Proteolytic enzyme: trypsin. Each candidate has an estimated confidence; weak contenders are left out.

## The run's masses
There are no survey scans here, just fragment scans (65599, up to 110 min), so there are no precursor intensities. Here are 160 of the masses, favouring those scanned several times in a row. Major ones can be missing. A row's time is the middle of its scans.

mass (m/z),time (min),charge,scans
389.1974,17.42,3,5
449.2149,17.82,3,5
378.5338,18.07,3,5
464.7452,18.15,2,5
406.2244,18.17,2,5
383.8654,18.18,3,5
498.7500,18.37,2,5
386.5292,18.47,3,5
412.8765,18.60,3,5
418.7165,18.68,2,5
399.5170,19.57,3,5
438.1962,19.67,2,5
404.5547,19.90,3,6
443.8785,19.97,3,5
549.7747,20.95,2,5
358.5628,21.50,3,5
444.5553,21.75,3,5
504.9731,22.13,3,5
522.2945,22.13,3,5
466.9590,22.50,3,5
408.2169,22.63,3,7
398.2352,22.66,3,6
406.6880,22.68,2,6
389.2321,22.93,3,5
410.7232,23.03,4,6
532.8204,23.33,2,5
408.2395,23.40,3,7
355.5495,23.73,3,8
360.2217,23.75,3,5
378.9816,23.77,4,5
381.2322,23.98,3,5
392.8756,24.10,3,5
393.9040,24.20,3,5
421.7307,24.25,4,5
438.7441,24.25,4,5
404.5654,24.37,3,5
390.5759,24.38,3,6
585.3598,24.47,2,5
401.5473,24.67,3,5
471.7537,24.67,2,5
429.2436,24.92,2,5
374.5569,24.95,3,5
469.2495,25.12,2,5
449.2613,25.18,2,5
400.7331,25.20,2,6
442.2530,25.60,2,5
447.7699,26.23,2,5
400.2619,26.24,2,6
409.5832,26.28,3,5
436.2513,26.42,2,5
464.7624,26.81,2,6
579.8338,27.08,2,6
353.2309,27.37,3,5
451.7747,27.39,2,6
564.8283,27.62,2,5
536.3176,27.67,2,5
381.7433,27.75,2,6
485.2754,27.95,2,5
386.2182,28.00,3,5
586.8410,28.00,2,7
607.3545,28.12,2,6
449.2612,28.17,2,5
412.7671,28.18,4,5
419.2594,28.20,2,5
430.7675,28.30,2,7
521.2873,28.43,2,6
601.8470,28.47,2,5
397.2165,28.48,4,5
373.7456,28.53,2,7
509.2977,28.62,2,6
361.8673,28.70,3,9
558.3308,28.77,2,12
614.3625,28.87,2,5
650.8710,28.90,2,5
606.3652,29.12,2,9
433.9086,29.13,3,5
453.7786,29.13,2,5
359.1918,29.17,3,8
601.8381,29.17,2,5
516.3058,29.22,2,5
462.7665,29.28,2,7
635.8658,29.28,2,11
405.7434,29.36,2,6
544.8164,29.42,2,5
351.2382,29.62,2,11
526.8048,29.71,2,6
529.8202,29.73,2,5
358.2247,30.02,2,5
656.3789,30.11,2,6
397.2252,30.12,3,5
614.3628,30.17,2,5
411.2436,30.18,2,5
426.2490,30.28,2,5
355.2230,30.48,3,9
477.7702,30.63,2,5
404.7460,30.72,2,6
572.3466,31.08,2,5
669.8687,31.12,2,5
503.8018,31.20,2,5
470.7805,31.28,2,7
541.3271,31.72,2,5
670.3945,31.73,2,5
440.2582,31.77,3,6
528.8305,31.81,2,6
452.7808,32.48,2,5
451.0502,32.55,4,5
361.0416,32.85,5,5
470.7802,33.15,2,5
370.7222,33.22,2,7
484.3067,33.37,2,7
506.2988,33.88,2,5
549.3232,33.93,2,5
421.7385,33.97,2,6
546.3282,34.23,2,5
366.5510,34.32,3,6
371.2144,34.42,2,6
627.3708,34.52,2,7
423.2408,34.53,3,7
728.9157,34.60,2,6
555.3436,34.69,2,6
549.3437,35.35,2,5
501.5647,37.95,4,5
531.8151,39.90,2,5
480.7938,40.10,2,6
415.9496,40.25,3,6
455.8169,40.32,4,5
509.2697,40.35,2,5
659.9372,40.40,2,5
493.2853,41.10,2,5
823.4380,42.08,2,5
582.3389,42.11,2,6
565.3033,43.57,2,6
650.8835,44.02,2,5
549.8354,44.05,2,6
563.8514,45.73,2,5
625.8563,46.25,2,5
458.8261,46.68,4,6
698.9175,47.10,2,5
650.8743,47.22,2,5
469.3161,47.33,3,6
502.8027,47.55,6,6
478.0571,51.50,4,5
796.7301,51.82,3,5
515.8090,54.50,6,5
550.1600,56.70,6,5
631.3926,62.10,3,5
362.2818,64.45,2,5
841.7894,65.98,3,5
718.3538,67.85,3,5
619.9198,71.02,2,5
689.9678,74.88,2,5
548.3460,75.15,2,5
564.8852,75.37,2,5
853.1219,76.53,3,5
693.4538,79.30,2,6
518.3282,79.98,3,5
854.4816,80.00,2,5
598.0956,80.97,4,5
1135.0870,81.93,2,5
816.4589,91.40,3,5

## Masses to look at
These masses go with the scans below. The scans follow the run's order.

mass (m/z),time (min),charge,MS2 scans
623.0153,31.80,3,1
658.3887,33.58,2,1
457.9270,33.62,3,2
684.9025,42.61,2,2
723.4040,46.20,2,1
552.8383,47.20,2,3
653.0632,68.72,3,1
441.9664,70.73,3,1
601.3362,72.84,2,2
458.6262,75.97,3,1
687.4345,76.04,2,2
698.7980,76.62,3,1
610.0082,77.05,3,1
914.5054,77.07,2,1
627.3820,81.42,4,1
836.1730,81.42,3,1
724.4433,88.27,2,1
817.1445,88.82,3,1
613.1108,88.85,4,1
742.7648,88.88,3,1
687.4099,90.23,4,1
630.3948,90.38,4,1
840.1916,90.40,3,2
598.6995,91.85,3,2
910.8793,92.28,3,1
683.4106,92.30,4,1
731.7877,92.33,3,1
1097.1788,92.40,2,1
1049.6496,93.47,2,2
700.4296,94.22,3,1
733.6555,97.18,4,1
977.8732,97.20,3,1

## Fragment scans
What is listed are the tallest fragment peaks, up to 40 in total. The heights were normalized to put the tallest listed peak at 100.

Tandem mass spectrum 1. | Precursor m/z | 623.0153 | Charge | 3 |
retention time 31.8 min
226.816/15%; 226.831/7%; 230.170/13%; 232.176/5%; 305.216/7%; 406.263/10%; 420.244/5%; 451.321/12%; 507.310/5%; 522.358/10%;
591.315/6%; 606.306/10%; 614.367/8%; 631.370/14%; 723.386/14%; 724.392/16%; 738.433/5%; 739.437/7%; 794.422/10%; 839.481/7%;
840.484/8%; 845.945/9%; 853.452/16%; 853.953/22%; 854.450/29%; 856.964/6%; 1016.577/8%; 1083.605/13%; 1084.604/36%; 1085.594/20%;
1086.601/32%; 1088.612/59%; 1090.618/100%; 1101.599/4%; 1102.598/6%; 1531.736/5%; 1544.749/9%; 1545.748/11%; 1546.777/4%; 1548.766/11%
Best match: unassigned

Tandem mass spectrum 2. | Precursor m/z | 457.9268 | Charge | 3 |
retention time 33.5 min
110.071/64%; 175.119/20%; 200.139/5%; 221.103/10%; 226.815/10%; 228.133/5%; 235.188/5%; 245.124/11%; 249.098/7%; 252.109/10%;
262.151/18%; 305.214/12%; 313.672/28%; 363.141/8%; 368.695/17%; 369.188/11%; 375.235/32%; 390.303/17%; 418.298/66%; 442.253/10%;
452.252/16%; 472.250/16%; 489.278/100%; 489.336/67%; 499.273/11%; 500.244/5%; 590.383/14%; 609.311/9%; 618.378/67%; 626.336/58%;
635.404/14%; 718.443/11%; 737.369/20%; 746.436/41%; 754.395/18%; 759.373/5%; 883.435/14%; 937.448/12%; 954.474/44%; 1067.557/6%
Best match: [+304.2071]-IAEQHNISR (0.99)
Assigned peaks: 110.071 imm H, 175.119 y1, 200.139 internal-NI-CO, 228.133 internal-NI, 245.124 y2-NH3, 252.109 internal-HN, 262.151 y2, 305.214 whole tag, 313.672 y5++, 368.695 y6-H2O++, 369.188 y6-NH3++, 375.235 y3, 390.303 a1, 418.298 b1, 442.253 b5++, 452.252 parent-NH3+++, 472.250 y4-NH3, 489.278 y4, 489.336 b2, 499.273 b6++, 590.383 a3, 609.311 y5-NH3, 618.378 b3, 626.336 y5, 718.443 a4, 737.369 y6-NH3, 746.436 b4, 754.395 y6, 883.435 y7, 937.448 y8-NH3, 954.474 y8

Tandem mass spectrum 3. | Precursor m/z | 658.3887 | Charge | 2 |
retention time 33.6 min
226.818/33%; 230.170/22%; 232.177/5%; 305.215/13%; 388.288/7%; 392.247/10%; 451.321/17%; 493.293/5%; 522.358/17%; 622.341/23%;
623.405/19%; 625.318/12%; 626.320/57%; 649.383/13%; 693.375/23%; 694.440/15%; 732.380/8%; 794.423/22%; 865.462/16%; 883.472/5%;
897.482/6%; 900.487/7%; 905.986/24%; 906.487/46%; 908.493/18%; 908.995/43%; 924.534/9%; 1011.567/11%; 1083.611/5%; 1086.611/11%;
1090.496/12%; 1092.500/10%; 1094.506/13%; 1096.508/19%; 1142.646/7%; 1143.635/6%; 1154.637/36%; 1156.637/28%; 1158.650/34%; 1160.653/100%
Best match: [+304.2071]-STEATAK[+304.2071] (0.99)
Assigned peaks: 305.215 whole tag, 392.247 b1, 451.321 y1, 493.293 b2, 522.358 y2, 622.341 b3, 623.405 y3, 649.383 parent-H2O++, 693.375 b4, 694.440 y4, 794.423 b5, 865.462 b6, 924.534 y6

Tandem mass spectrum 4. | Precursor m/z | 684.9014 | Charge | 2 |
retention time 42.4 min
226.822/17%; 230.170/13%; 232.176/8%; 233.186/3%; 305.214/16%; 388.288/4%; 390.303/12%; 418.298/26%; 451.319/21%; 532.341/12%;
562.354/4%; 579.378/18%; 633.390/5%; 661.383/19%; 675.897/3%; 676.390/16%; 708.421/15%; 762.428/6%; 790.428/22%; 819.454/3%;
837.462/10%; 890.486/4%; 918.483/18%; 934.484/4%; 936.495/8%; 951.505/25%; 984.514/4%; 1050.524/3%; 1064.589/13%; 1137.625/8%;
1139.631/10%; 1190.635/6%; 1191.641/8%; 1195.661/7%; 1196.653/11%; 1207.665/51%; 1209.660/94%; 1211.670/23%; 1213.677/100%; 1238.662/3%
Best match: [+304.2071]-LNEEAGK[+304.2071] (0.40)
Assigned peaks: 305.214 whole tag, 390.303 a1, 418.298 b1, 451.319 y1, 532.341 b2, 562.354 y3-NH3, 579.378 y3, 633.390 a3, 661.383 b3, 675.897 parent-H2O++, 676.390 parent-NH3++, 708.421 y4, 762.428 a4, 790.428 b4, 819.454 y5-H2O, 837.462 y5, 890.486 a6, 918.483 b6, 934.484 y6-NH3, 951.505 y6

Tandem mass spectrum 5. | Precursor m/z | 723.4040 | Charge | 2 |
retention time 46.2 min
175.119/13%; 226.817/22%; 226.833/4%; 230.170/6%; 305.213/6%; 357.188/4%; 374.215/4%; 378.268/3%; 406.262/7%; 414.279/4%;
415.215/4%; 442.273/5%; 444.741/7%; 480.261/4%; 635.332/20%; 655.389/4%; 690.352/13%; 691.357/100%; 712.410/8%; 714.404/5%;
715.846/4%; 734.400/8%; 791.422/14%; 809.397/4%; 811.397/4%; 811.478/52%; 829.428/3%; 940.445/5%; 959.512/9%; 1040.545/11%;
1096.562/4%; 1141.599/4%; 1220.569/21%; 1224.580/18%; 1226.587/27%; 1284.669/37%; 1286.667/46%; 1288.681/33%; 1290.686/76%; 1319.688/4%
Best match: [+304.2071]-TGGDVGPALGAAR (0.99)
Assigned peaks: 175.119 y1, 305.213 whole tag, 357.188 y4-NH3, 374.215 y4, 378.268 a1, 406.262 b1, 635.332 b4, 655.389 y7, 712.410 y8, 714.404 parent-H2O++, 734.400 b5, 791.422 b6, 811.478 y9, 959.512 b8, 1040.545 y12

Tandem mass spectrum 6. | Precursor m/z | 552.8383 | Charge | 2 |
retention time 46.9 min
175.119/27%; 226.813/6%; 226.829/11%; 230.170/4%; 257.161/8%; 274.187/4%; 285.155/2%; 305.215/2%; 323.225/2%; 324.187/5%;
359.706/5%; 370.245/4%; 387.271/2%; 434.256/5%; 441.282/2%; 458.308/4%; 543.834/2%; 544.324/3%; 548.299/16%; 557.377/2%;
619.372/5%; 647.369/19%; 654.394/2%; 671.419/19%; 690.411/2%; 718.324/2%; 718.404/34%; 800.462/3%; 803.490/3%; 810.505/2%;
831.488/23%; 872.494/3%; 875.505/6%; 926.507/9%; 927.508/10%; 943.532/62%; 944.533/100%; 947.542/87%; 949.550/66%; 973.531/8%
Best match: [+304.2071]-ENVALVR (0.99)
Assigned peaks: 175.119 y1, 257.161 y2-NH3, 274.187 y2, 285.155 internal-NVA, 305.215 whole tag, 370.245 y3-NH3, 387.271 y3, 434.256 b1, 441.282 y4-NH3, 458.308 y4, 543.834 parent-H2O++, 544.324 parent-NH3++, 548.299 b2, 557.377 y5, 619.372 a3, 647.369 b3, 654.394 y6-NH3, 671.419 y6, 690.411 a4, 718.404 b4, 803.490 a5, 831.488 b5

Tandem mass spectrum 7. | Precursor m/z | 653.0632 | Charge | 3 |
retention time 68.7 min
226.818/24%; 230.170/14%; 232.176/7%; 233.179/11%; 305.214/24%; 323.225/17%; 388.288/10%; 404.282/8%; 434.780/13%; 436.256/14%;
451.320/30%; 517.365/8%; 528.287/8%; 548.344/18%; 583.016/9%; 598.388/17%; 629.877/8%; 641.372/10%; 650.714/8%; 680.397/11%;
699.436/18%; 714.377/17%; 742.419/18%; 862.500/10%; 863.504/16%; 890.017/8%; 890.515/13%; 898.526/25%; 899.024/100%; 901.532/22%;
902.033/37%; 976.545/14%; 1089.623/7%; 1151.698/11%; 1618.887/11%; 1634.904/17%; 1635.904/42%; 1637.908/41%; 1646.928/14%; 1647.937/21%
Best match: [+304.2071]-MK[+304.2071]LNYTFK[+304.2071] (0.50); else [+304.2071]-MK[+304.2071]INYTFK[+304.2071] (0.50)
Assigned peaks, taking the likeliest candidate: 305.214 whole tag, 434.780 b2++, 436.256 b1, 451.320 y1, 548.344 b4++, 598.388 y2, 629.877 b5++, 680.397 b6++, 699.436 y3, 862.500 y4, 976.545 y5, 1089.623 y6

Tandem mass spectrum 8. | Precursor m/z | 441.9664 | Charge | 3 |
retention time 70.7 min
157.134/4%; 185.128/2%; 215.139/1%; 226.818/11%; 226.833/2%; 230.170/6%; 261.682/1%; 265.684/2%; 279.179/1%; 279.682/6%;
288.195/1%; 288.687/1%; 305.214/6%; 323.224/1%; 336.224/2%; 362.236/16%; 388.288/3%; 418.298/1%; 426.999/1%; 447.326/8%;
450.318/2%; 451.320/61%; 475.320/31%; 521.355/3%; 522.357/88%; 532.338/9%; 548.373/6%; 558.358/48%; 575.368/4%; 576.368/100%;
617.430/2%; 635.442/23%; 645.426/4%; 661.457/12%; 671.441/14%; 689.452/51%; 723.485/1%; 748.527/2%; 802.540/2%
Best match: [+304.2071]-GITILAK[+304.2071] (0.75); else [+304.2071]-GLTLLAK[+304.2071] (0.25)
Assigned peaks, taking the likeliest candidate: 157.134 internal-LA-CO, 185.128 internal-LA, 215.139 internal-IT, 261.682 y2++, 305.214 whole tag, 362.236 b1, 447.326 a2, 451.320 y1, 475.320 b2, 522.357 y2, 548.373 a3, 558.358 b3-H2O, 576.368 b3, 617.430 y3-H2O, 635.442 y3, 661.457 a4, 671.441 b4-H2O, 689.452 b4, 748.527 y4, 802.540 b5

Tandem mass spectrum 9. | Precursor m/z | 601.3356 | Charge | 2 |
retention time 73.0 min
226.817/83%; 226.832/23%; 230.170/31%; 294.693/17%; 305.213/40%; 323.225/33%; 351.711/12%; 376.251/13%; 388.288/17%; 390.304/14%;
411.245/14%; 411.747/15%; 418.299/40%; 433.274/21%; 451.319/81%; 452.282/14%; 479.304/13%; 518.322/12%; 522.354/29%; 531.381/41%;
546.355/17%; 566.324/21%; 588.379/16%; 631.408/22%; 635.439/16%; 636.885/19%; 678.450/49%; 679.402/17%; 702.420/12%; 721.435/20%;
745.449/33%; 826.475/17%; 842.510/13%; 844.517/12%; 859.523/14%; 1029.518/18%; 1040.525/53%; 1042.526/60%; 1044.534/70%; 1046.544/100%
Best match: [+304.2071]-FNLFNSR (0.85)
Assigned peaks: 305.213 whole tag, 452.282 b1, 566.324 b2, 679.402 b3, 826.475 b4

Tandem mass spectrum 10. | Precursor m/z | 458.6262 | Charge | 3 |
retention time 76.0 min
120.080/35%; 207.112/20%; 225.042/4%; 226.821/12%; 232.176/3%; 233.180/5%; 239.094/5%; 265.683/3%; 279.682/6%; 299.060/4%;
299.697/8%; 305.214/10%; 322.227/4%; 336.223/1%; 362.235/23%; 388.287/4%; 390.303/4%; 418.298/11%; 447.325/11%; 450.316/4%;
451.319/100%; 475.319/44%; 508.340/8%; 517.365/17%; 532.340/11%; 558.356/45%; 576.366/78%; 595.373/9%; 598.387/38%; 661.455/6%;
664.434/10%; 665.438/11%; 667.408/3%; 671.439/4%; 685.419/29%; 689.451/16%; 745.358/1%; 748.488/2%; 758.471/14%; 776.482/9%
Best match: [+304.2071]-GLTLSFK[+304.2071] (0.99)
Assigned peaks: 120.080 imm F, 299.697 y2++, 305.214 whole tag, 362.235 b1, 447.325 a2, 451.319 y1, 475.319 b2, 558.356 b3-H2O, 576.366 b3, 598.387 y2, 661.455 a4, 667.408 y3-H2O, 671.439 b4-H2O, 685.419 y3, 689.451 b4, 748.488 a5, 758.471 b5-H2O, 776.482 b5

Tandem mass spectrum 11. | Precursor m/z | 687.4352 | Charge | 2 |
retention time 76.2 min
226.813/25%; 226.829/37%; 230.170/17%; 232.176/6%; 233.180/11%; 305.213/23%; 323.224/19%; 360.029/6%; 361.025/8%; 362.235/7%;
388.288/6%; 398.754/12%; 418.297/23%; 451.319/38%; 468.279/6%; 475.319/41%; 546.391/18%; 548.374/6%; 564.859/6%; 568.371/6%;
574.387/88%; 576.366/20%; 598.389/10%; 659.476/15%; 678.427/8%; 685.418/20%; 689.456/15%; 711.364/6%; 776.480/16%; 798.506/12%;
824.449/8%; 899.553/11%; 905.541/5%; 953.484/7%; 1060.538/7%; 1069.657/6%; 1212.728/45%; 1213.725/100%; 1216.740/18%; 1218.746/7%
Same neutral mass as scan 10, in a different charge state and at about the same time. Shared peaks include that scan's b1, b2, b3, b4, b5, y1, y2 and y3.
Best match: [+304.2071]-GLTLSFK[+304.2071] (0.99)
Assigned peaks: 305.213 whole tag, 362.235 b1, 451.319 y1, 475.319 b2, 548.374 a3, 576.366 b3, 598.389 y2, 678.427 parent-H2O++, 685.418 y3, 689.456 b4, 776.480 b5, 798.506 y4, 899.553 y5, 905.541 b6-H2O

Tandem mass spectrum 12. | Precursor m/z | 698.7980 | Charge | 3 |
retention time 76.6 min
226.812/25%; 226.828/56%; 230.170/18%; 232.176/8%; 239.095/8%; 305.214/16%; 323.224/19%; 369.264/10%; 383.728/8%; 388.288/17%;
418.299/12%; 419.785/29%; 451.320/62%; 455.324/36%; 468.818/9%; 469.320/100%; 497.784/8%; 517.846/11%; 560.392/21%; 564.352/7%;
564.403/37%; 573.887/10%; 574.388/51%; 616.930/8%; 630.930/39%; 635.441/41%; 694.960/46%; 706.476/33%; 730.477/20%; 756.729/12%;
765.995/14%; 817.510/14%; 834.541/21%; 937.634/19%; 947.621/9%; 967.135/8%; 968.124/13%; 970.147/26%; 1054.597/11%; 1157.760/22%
Best match: [+304.2071]-K[+304.2071]TVPLIQAALK[+304.2071] (0.99)
Assigned peaks: 305.214 whole tag, 369.264 b1++, 419.785 b2++, 451.320 y1, 469.320 b3++, 517.846 b4++, 564.403 y2, 574.388 b5++, 630.930 b6++, 635.441 y3, 694.960 b7++, 706.476 y4, 730.477 b8++, 765.995 b9++, 817.510 y5-NH3, 834.541 y5, 937.634 b3, 947.621 y6, 1157.760 y8

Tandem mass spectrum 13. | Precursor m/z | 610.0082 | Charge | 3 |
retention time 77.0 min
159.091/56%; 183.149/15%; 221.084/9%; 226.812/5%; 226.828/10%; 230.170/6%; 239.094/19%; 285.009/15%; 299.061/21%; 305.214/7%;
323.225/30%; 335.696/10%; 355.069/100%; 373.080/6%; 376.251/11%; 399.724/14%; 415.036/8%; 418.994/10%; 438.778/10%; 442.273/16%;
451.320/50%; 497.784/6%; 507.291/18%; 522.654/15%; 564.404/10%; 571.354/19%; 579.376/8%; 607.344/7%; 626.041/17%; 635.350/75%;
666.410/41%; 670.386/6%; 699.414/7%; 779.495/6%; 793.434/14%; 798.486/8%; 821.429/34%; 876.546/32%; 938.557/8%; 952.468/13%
Best match: [+304.2071]-AMQWMPISQK[+304.2071] (0.99)
Assigned peaks: 159.091 imm W, 305.214 whole tag, 376.251 b1, 438.778 y5++, 451.320 y1, 507.291 b2, 579.376 y2, 635.350 b3, 666.410 y3, 779.495 y4, 793.434 a4, 821.429 b4, 876.546 y5, 952.468 b5

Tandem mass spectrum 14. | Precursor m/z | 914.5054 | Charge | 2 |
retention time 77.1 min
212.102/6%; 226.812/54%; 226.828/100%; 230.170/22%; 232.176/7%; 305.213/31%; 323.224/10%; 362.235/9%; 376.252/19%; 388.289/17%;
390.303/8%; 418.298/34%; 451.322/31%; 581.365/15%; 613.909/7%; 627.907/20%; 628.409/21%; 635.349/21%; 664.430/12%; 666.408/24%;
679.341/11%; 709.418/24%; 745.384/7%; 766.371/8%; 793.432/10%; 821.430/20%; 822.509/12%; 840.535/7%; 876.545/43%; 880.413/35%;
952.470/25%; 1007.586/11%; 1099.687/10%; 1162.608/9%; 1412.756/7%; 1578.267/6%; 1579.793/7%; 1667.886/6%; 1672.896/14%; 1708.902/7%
The same neutral mass as scan 13, in a different charge state and at about the same time. The peaks in common include scan 13's b1, b3, b4, b5, y1, y3 and y5.
Best match: [+304.2071]-AMQWMPISQK[+304.2071] (0.98)
Assigned peaks: 305.213 whole tag, 376.252 b1, 451.322 y1, 635.349 b3, 666.408 y3, 793.432 a4, 821.430 b4, 876.545 y5, 952.470 b5, 1007.586 y6, 1162.608 b7

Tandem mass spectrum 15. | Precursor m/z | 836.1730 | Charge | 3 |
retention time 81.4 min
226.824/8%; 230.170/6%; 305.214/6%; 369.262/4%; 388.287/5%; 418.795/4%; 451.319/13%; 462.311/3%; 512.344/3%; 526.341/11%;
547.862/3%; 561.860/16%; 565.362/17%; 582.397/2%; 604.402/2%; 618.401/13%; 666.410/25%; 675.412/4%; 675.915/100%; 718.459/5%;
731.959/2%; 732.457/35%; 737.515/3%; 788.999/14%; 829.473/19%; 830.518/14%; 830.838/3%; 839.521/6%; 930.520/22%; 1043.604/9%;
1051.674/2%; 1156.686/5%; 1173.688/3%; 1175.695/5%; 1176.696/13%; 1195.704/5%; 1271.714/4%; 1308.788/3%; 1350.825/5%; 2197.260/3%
Best match: [+304.2071]-K[+304.2071]VSQALDILTYTNK[+304.2071] (0.99)
Assigned peaks: 305.214 whole tag, 369.262 b1++, 418.795 b2++, 451.319 y1, 462.311 b3++, 526.341 b4++, 561.860 b5++, 565.362 y2, 618.401 b6++, 666.410 y3, 675.915 b7++, 732.457 b8++, 737.515 b1, 788.999 b9++, 829.473 y4, 830.518 b10-H2O++, 839.521 b10++, 930.520 y5, 1043.604 y6, 1051.674 b4, 1156.686 y7, 1271.714 y8, 1350.825 b7

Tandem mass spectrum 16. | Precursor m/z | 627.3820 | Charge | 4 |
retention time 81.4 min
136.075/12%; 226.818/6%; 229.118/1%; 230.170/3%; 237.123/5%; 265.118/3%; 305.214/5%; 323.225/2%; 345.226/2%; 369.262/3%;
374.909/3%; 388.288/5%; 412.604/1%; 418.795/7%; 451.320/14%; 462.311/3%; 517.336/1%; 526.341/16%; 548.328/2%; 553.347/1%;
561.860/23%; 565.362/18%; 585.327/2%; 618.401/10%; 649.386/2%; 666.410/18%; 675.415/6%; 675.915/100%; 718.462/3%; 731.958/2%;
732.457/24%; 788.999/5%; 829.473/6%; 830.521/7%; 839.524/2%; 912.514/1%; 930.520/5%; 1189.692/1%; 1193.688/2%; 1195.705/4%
The same neutral mass as scan 15, at another charge and at about the same time. The peaks in common include that scan's b8++, b9++, b10++, y1, y2, y3, y4 and y5.
Best match: [+304.2071]-K[+304.2071]VSQALDILTYTNK[+304.2071] (0.99)
Assigned peaks: 136.075 imm Y, 229.118 internal-LD, 237.123 internal-TY-CO, 265.118 internal-TY, 305.214 whole tag, 369.262 b1++, 418.795 b2++, 451.320 y1, 462.311 b3++, 517.336 b4-H2O++, 526.341 b4++, 553.347 b5-NH3++, 561.860 b5++, 565.362 y2, 618.401 b6++, 649.386 y3-NH3, 666.410 y3, 675.915 b7++, 732.457 b8++, 788.999 b9++, 829.473 y4, 830.521 b10-H2O++, 839.524 b10++, 912.514 y5-H2O, 930.520 y5

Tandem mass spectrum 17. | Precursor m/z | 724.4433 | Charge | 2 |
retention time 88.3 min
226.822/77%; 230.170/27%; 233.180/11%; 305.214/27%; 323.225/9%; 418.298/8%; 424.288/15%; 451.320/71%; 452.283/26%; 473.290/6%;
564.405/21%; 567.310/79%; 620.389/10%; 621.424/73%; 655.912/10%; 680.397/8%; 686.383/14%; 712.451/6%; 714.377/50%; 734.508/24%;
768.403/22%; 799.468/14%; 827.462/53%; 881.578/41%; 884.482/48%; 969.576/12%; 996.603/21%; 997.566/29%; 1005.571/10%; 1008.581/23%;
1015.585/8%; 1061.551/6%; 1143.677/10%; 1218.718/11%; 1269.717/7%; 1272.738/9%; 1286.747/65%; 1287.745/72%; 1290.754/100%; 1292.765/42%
Best match: [+304.2071]-FDFLGLK[+304.2071] (0.99)
Assigned peaks: 305.214 whole tag, 424.288 a1, 451.320 y1, 452.283 b1, 564.405 y2, 567.310 b2, 621.424 y3, 686.383 a3, 714.377 b3, 734.508 y4, 799.468 a4, 827.462 b4, 881.578 y5, 884.482 b5, 969.576 a6, 996.603 y6, 997.566 b6

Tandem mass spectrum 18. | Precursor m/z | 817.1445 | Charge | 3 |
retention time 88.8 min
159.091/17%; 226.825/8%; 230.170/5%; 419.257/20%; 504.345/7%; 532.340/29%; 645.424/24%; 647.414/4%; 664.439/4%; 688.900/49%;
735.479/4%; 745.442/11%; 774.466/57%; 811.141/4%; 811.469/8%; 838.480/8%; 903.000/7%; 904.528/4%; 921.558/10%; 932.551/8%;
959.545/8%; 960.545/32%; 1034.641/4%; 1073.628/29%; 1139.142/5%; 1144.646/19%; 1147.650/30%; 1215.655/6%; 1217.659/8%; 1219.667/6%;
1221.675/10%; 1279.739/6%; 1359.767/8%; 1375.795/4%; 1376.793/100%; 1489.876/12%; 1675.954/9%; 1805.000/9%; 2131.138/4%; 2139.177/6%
Best match: [+304.2071]-NLIEWLPGSTIWAGK[+304.2071]R (0.99)
Assigned peaks: 159.091 imm W, 419.257 b1, 504.345 a2, 532.340 b2, 645.424 b3, 647.414 y3-NH3, 664.439 y3, 688.900 y10++, 735.479 y4, 745.442 y11++, 774.466 b4, 811.141 parent-H2O+++, 811.469 parent-NH3+++, 838.480 y12++, 903.000 y13++, 904.528 y5-NH3, 921.558 y5, 932.551 a5, 959.545 y14++, 960.545 b5, 1034.641 y6, 1073.628 b6, 1279.739 y9, 1359.767 y10-NH3, 1376.793 y10, 1489.876 y11, 1675.954 y12, 1805.000 y13

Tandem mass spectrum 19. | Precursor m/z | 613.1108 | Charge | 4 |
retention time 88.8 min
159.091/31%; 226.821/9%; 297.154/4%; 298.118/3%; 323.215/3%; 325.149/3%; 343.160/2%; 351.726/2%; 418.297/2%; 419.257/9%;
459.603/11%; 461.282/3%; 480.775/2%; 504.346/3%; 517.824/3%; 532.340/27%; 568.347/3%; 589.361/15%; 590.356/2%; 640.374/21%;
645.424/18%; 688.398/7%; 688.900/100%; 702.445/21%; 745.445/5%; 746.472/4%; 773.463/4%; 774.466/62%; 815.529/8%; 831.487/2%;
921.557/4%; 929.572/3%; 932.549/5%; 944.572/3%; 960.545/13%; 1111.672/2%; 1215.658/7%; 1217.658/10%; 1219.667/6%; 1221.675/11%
The same neutral mass as scan 18, at another charge and at about the same time. Shared peaks include scan 18's b1, b2, b3, b4, b5, y5, y10++ and y11++.
Best match: [+304.2071]-NLIEWLPGSTIWAGK[+304.2071]R (0.99)
Assigned peaks: 159.091 imm W, 343.160 internal-PGST, 419.257 b1, 459.603 y10+++, 461.282 y5++, 504.346 a2, 517.824 y6++, 532.340 b2, 568.347 y7++, 640.374 y9++, 645.424 b3, 688.900 y10++, 745.445 y11++, 746.472 a4, 774.466 b4, 921.557 y5, 932.549 a5, 960.545 b5

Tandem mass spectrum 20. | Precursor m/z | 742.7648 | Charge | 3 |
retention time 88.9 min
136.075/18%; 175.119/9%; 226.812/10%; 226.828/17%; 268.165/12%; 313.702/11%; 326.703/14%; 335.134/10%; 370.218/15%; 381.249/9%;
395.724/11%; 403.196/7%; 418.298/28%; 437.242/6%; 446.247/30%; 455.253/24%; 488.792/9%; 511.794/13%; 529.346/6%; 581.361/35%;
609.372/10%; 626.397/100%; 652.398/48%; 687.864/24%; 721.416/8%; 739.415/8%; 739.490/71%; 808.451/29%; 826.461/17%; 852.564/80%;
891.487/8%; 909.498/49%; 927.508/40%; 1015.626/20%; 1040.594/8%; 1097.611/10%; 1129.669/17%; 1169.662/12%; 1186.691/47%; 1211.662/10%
Best match: [+304.2071]-IYASSTIGNYILPAVIAR (0.99)
Assigned peaks: 136.075 imm Y, 175.119 y1, 268.165 internal-PAV, 313.702 y6++, 335.134 internal-GNY, 381.249 internal-LPAV, 418.298 b1, 529.346 y5, 581.361 b2, 609.372 y6-NH3, 626.397 y6, 652.398 b3, 721.416 b4-H2O, 808.451 b5-H2O, 826.461 b5, 852.564 y8, 909.498 b6-H2O, 927.508 b6, 1015.626 y9, 1040.594 b7, 1097.611 b8, 1129.669 y10, 1169.662 y11-NH3, 1186.691 y11, 1211.662 b9

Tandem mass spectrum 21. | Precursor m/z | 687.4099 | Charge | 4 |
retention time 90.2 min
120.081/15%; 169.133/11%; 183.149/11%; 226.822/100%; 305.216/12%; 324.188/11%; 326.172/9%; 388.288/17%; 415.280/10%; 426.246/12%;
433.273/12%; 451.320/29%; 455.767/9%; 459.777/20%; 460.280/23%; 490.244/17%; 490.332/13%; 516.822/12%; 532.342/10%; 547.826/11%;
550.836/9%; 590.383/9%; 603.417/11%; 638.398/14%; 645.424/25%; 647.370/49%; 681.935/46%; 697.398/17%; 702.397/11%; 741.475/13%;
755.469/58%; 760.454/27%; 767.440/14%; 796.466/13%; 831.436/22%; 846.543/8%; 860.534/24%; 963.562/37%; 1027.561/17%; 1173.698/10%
Best match: [+304.2071]-QVDILGK[+304.2071]FPLPVEVIPM[+15.9949]AR (0.99)
Assigned peaks: 120.081 imm F, 305.216 whole tag, 326.172 internal-PVE, 426.246 y4-CH4SO, 433.273 b1, 490.244 y4, 532.342 b2, 603.417 internal-LGK[+304.2071], 638.398 y6-CH4SO, 647.370 b3, 681.935 b7++, 702.397 y6, 755.469 b8++, 760.454 b4, 767.440 y7-CH4SO, 831.436 y7, 860.534 b10++, 963.562 y9-CH4SO, 1027.561 y9, 1173.698 y11-CH4SO

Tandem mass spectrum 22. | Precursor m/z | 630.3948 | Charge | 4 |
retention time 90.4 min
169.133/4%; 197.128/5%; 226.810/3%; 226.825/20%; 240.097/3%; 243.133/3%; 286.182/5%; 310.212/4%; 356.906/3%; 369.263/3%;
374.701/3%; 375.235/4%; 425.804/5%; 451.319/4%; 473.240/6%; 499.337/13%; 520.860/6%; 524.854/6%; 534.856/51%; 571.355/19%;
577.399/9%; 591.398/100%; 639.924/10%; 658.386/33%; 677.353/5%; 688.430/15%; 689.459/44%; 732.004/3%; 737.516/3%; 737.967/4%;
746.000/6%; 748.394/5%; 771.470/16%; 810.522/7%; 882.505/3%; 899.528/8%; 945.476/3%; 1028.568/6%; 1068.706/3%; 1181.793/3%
Best match: [+304.2071]-K[+304.2071]IFALPVIEQISPVLSR (0.99)
Assigned peaks: 169.133 internal-PV-CO, 197.128 internal-PV, 243.133 internal-IE, 286.182 y5++, 310.212 internal-LPV, 369.263 b1++, 375.235 y3, 425.804 b2++, 499.337 b3++, 534.856 b4++, 571.355 y5, 591.398 b5++, 639.924 b6++, 658.386 y6, 689.459 b7++, 737.516 b1, 746.000 b8++, 771.470 y7, 810.522 b9++, 882.505 y8-NH3, 899.528 y8, 1028.568 y9, 1068.706 b4, 1181.793 b5

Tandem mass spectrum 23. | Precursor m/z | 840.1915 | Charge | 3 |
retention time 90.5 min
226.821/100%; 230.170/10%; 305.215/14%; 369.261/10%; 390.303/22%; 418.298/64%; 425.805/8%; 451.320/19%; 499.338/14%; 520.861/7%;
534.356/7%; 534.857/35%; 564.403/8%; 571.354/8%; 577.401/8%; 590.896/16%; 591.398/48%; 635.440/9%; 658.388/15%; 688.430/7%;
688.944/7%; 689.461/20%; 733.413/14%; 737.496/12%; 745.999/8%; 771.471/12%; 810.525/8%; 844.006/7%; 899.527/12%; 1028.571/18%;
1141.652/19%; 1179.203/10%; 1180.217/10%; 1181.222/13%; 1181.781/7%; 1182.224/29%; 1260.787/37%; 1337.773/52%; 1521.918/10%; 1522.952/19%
The same neutral mass as scan 22, in a different charge state and at about the same time. Recurring here: scan 22's b7++, b8++, b9++, y5, y6, y7, y8 and y9.
Best match: [+304.2071]-K[+304.2071]IFALPVIEQISPVLSR (0.99)
Assigned peaks: 305.215 whole tag, 369.261 b1++, 425.805 b2++, 499.338 b3++, 534.857 b4++, 571.354 y5, 591.398 b5++, 658.388 y6, 689.461 b7++, 737.496 b8-NH3++, 745.999 b8++, 771.471 y7, 810.525 b9++, 899.527 y8, 1028.571 y9, 1141.652 y10, 1181.781 b5, 1337.773 y12, 1521.918 y14

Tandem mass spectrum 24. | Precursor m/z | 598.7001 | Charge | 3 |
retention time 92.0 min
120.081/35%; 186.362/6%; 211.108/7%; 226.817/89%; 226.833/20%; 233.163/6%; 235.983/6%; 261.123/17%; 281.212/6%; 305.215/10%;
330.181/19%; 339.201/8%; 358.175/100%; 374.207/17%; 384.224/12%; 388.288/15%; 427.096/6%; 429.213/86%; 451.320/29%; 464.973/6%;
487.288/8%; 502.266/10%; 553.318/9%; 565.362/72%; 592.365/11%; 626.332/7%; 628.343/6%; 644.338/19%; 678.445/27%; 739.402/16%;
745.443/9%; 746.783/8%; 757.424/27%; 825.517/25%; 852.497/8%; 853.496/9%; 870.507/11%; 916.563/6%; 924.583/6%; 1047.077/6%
Best match: QVGVPYIIVFLNK[+304.2071] (0.99)
Assigned peaks: 120.081 imm F, 211.108 b2-NH3, 305.215 whole tag, 374.207 internal-PYI, 384.224 b4, 451.320 y1, 487.288 internal-PYII, 565.362 y2, 626.332 b6-H2O, 644.338 b6, 678.445 y3, 757.424 b7, 825.517 y4, 852.497 b8-H2O, 870.507 b8, 924.583 y5

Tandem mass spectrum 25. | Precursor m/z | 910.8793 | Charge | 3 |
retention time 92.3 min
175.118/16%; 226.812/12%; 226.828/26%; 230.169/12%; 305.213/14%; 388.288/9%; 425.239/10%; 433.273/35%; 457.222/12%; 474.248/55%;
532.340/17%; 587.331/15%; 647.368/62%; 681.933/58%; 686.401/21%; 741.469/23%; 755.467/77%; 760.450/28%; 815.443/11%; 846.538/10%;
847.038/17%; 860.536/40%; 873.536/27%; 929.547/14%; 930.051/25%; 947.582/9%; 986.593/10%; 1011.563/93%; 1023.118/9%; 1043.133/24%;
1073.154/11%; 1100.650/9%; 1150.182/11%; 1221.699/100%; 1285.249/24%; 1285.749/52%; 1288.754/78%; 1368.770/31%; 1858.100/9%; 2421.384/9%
Relative to scan 21, this peptide measures about 15.99 Da lighter. The peaks in common include that scan's b1, b2, b3, b4, b7++, b8++ and b10++. Moved by the same mass: that scan's y4 to 474.248, y6 to 686.401, y7 to 815.443, y9 to 1011.563.
Best match: [+304.2071]-QVDILGK[+304.2071]FPLPVEVIPMAR (0.99)
Assigned peaks: 175.118 y1, 305.213 whole tag, 425.239 internal-PVEV, 433.273 b1, 457.222 y4-NH3, 474.248 y4, 532.340 b2, 587.331 y5, 647.368 b3, 681.933 b7++, 686.401 y6, 755.467 b8++, 760.450 b4, 815.443 y7, 860.536 b10++, 873.536 b5, 929.547 y14++, 930.051 y14++ isotope, 1011.563 y9, 1023.118 b13++, 1221.699 y11, 1368.770 y12, 1858.100 y14

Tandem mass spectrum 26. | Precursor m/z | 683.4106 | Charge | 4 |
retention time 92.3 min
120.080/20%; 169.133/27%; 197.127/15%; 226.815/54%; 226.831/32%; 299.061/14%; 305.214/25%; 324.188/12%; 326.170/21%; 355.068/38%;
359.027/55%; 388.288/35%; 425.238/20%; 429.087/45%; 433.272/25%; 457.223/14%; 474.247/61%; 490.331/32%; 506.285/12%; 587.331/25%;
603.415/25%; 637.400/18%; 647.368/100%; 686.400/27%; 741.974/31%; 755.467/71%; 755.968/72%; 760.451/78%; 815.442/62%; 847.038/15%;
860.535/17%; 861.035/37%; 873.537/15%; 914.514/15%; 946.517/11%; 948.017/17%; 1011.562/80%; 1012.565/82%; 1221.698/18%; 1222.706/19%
Same neutral mass as scan 25, at another charge and at about the same time. Recurring here: scan 25's b8++, b10++, y4, y5, y6, y7, y9 and y11.
Best match: [+304.2071]-QVDILGK[+304.2071]FPLPVEVIPMAR (0.99)
Assigned peaks: 120.080 imm F, 169.133 internal-PV-CO, 197.127 internal-PV, 305.214 whole tag, 326.170 internal-PVE, 425.238 internal-PVEV, 433.272 b1, 457.223 y4-NH3, 474.247 y4, 490.331 internal-GK[+304.2071], 506.285 y9++, 587.331 y5, 603.415 internal-LGK[+304.2071], 637.400 internal-GK[+304.2071]F, 647.368 b3, 686.400 y6, 755.467 b8++, 755.968 b8++ isotope, 760.451 b4, 815.442 y7, 860.535 b10++, 873.537 b5, 914.514 y8, 1011.562 y9, 1012.565 y9 isotope, 1221.698 y11, 1222.706 y11 isotope

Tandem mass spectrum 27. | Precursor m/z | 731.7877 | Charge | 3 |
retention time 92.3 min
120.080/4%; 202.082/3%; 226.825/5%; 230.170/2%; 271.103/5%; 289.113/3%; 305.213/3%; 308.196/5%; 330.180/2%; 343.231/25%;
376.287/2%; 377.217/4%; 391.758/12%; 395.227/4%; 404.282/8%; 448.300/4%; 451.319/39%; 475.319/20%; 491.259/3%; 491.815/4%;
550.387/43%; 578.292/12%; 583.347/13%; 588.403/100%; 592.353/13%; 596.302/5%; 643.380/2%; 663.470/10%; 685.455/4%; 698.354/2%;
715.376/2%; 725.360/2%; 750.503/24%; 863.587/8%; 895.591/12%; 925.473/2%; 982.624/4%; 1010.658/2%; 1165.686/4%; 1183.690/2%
Best match: [+304.2071]-VALPPLSNSFISLVK[+304.2071] (0.99)
Assigned peaks: 120.080 imm F, 202.082 internal-SN, 271.103 internal-SNS-H2O, 289.113 internal-SNS, 305.213 whole tag, 308.196 internal-LPP, 376.287 a1, 395.227 internal-PPLS, 404.282 b1, 451.319 y1, 475.319 b2, 550.387 y2, 588.403 b3, 596.302 internal-PPLSNS, 663.470 y3, 685.455 b4, 750.503 y4, 863.587 y5, 895.591 b6, 982.624 b7, 1010.658 y6, 1165.686 b9-H2O, 1183.690 b9

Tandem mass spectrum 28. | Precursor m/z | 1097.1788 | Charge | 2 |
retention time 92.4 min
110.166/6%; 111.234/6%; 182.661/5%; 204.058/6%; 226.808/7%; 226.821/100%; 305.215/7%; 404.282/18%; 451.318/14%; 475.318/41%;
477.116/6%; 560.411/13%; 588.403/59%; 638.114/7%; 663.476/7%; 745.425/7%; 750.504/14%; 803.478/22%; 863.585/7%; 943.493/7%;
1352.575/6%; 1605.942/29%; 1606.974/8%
Same neutral mass as scan 27, in a different charge state and at about the same time. The peaks in common include that scan's b1, b2, b3, y1, y3, y4 and y5.
Best match: [+304.2071]-VALPPLSNSFISLVK[+304.2071] (0.99)
Assigned peaks: 305.215 whole tag, 404.282 b1, 451.318 y1, 475.318 b2, 560.411 a3, 588.403 b3, 663.476 y3, 750.504 y4, 803.478 y12++, 863.585 y5, 1605.942 y12

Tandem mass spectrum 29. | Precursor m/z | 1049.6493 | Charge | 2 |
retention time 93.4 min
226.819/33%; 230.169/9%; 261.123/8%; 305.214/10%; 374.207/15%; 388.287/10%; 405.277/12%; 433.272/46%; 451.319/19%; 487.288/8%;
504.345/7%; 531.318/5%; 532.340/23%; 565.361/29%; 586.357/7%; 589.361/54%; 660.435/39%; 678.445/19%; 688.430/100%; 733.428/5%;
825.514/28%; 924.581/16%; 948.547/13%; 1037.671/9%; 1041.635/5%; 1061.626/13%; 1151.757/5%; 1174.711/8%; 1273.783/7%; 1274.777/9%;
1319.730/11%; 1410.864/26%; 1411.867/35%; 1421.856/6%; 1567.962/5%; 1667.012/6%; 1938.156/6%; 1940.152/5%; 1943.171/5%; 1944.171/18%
Against scan 24, this peptide measures about 304.21 Da heavier. The peaks in common include that scan's y1, y2, y3, y4 and y5. Shifted by that mass: scan 24's b4 to 688.430, b6 to 948.547, b7 to 1061.626, b8 to 1174.711.
Best match: [+304.2071]-QVGVPYIIVFLNK[+304.2071] (0.99)
Assigned peaks: 261.123 internal-PY, 305.214 whole tag, 374.207 internal-PYI, 405.277 a1, 433.272 b1, 451.319 y1, 487.288 internal-PYII, 504.345 a2, 532.340 b2, 565.361 y2, 586.357 internal-PYIIV, 589.361 b3, 660.435 y3-H2O, 678.445 y3, 688.430 b4, 733.428 internal-PYIIVF, 825.514 y4, 924.581 y5, 948.547 b6, 1037.671 y6, 1061.626 b7, 1174.711 b8, 1273.783 b9, 1274.777 b9 isotope, 1410.864 y9, 1411.867 y9 isotope

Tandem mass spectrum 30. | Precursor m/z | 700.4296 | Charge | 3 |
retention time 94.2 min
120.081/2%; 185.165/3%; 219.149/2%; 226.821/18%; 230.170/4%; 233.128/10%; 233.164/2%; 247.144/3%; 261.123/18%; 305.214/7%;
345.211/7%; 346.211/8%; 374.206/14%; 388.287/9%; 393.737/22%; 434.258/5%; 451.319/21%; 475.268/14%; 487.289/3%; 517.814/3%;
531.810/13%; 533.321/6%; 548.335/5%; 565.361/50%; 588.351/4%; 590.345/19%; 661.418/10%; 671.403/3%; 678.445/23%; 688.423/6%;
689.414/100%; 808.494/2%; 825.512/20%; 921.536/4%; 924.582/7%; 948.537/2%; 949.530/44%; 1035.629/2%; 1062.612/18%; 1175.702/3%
Against scan 29, this peptide measures about 0.98 Da heavier. Recurring here: scan 29's y1, y2, y3, y4 and y5. Moved by the same mass: that scan's b1 to 434.258, b2 to 533.321, b3 to 590.345, b4 to 689.414, b6 to 949.530.
Best match: [+304.2071]-Q[+0.9840]VGVPYIIVFLNK[+304.2071] (0.99)
Assigned peaks: 120.081 imm F, 219.149 internal-VF-CO, 233.128 internal-PY-CO, 247.144 internal-VF, 261.123 internal-PY, 305.214 whole tag, 374.206 internal-PYI, 434.258 b1, 451.319 y1, 487.289 internal-PYII, 533.321 b2, 548.335 y2-NH3, 565.361 y2, 590.345 b3, 661.418 y3-NH3, 671.403 b4-H2O, 678.445 y3, 689.414 b4, 808.494 y4-NH3, 825.512 y4, 921.536 a6, 924.582 y5, 949.530 b6, 1062.612 b7, 1175.702 b8

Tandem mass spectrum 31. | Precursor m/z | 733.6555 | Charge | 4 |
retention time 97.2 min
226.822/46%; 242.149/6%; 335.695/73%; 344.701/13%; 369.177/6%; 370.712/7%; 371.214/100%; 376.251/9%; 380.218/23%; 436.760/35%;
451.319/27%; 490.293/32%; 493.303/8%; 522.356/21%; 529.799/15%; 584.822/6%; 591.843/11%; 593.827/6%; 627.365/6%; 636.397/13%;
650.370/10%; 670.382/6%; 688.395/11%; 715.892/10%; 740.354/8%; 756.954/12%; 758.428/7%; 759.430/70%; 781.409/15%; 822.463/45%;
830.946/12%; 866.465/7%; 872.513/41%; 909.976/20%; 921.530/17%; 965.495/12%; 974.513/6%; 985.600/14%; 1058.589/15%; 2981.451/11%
Best match: [+304.2071]-ANPTALLQSAVMMLQHVGENAK[+304.2071] (0.99)
Assigned peaks: 242.149 internal-LQ, 376.251 b1, 451.319 y1, 490.293 b2, 522.356 y2, 529.799 y7++, 584.822 y8-H2O++, 593.827 y8++, 636.397 y3, 650.370 y9++, 670.382 b4-H2O, 688.395 b4, 715.892 y10++, 759.430 b5, 781.409 y11++, 822.463 y5, 830.946 y12++, 866.465 y13++, 872.513 b6, 909.976 y14++, 921.530 y6, 965.495 y15-NH3++, 985.600 b7, 1058.589 y7

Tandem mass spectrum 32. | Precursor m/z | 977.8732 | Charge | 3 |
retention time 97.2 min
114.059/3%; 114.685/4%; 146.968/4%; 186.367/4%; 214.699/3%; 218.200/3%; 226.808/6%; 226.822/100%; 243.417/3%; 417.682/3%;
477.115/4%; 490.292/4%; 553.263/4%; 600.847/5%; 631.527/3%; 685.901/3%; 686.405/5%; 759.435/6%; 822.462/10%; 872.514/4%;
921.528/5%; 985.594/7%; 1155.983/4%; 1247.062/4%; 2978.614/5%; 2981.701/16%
Same neutral mass as scan 31, at another charge and at about the same time. Shared peaks include that scan's b2, b5, b6, b7, y5 and y6.
Best match: [+304.2071]-ANPTALLQSAVMMLQHVGENAK[+304.2071] (0.90)
Assigned peaks: 490.292 b2, 759.435 b5, 822.462 y5, 872.514 b6, 921.528 y6, 985.594 b7

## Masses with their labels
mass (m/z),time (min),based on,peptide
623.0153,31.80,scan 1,no label
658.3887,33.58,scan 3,[+304.2071]-STEATAK[+304.2071]
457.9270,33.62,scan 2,[+304.2071]-IAEQHNISR
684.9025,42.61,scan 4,[+304.2071]-LNEEAGK[+304.2071] (only a guess)
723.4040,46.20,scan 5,[+304.2071]-TGGDVGPALGAAR
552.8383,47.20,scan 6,[+304.2071]-ENVALVR
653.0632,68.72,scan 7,[+304.2071]-MK[+304.2071]LNYTFK[+304.2071] (I or L uncertain)
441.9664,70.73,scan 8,[+304.2071]-GITILAK[+304.2071] (I or L uncertain)
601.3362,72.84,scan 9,[+304.2071]-FNLFNSR
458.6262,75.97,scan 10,[+304.2071]-GLTLSFK[+304.2071]
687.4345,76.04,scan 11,[+304.2071]-GLTLSFK[+304.2071]
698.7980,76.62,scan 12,[+304.2071]-K[+304.2071]TVPLIQAALK[+304.2071]
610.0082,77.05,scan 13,[+304.2071]-AMQWMPISQK[+304.2071]
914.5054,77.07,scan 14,[+304.2071]-AMQWMPISQK[+304.2071]
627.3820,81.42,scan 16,[+304.2071]-K[+304.2071]VSQALDILTYTNK[+304.2071]
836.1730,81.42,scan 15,[+304.2071]-K[+304.2071]VSQALDILTYTNK[+304.2071]
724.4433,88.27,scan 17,[+304.2071]-FDFLGLK[+304.2071]
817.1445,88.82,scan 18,[+304.2071]-NLIEWLPGSTIWAGK[+304.2071]R
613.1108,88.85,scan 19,[+304.2071]-NLIEWLPGSTIWAGK[+304.2071]R
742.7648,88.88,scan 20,[+304.2071]-IYASSTIGNYILPAVIAR
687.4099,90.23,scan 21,[+304.2071]-QVDILGK[+304.2071]FPLPVEVIPM[+15.9949]AR
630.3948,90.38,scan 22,[+304.2071]-K[+304.2071]IFALPVIEQISPVLSR
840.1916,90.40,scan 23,[+304.2071]-K[+304.2071]IFALPVIEQISPVLSR
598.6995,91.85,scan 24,QVGVPYIIVFLNK[+304.2071]
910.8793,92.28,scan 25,[+304.2071]-QVDILGK[+304.2071]FPLPVEVIPMAR
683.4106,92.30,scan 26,[+304.2071]-QVDILGK[+304.2071]FPLPVEVIPMAR
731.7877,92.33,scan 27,[+304.2071]-VALPPLSNSFISLVK[+304.2071]
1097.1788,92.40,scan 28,[+304.2071]-VALPPLSNSFISLVK[+304.2071]
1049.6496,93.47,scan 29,[+304.2071]-QVGVPYIIVFLNK[+304.2071]
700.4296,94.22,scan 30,[+304.2071]-Q[+0.9840]VGVPYIIVFLNK[+304.2071]
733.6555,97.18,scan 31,[+304.2071]-ANPTALLQSAVMMLQHVGENAK[+304.2071]
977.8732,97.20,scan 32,[+304.2071]-ANPTALLQSAVMMLQHVGENAK[+304.2071]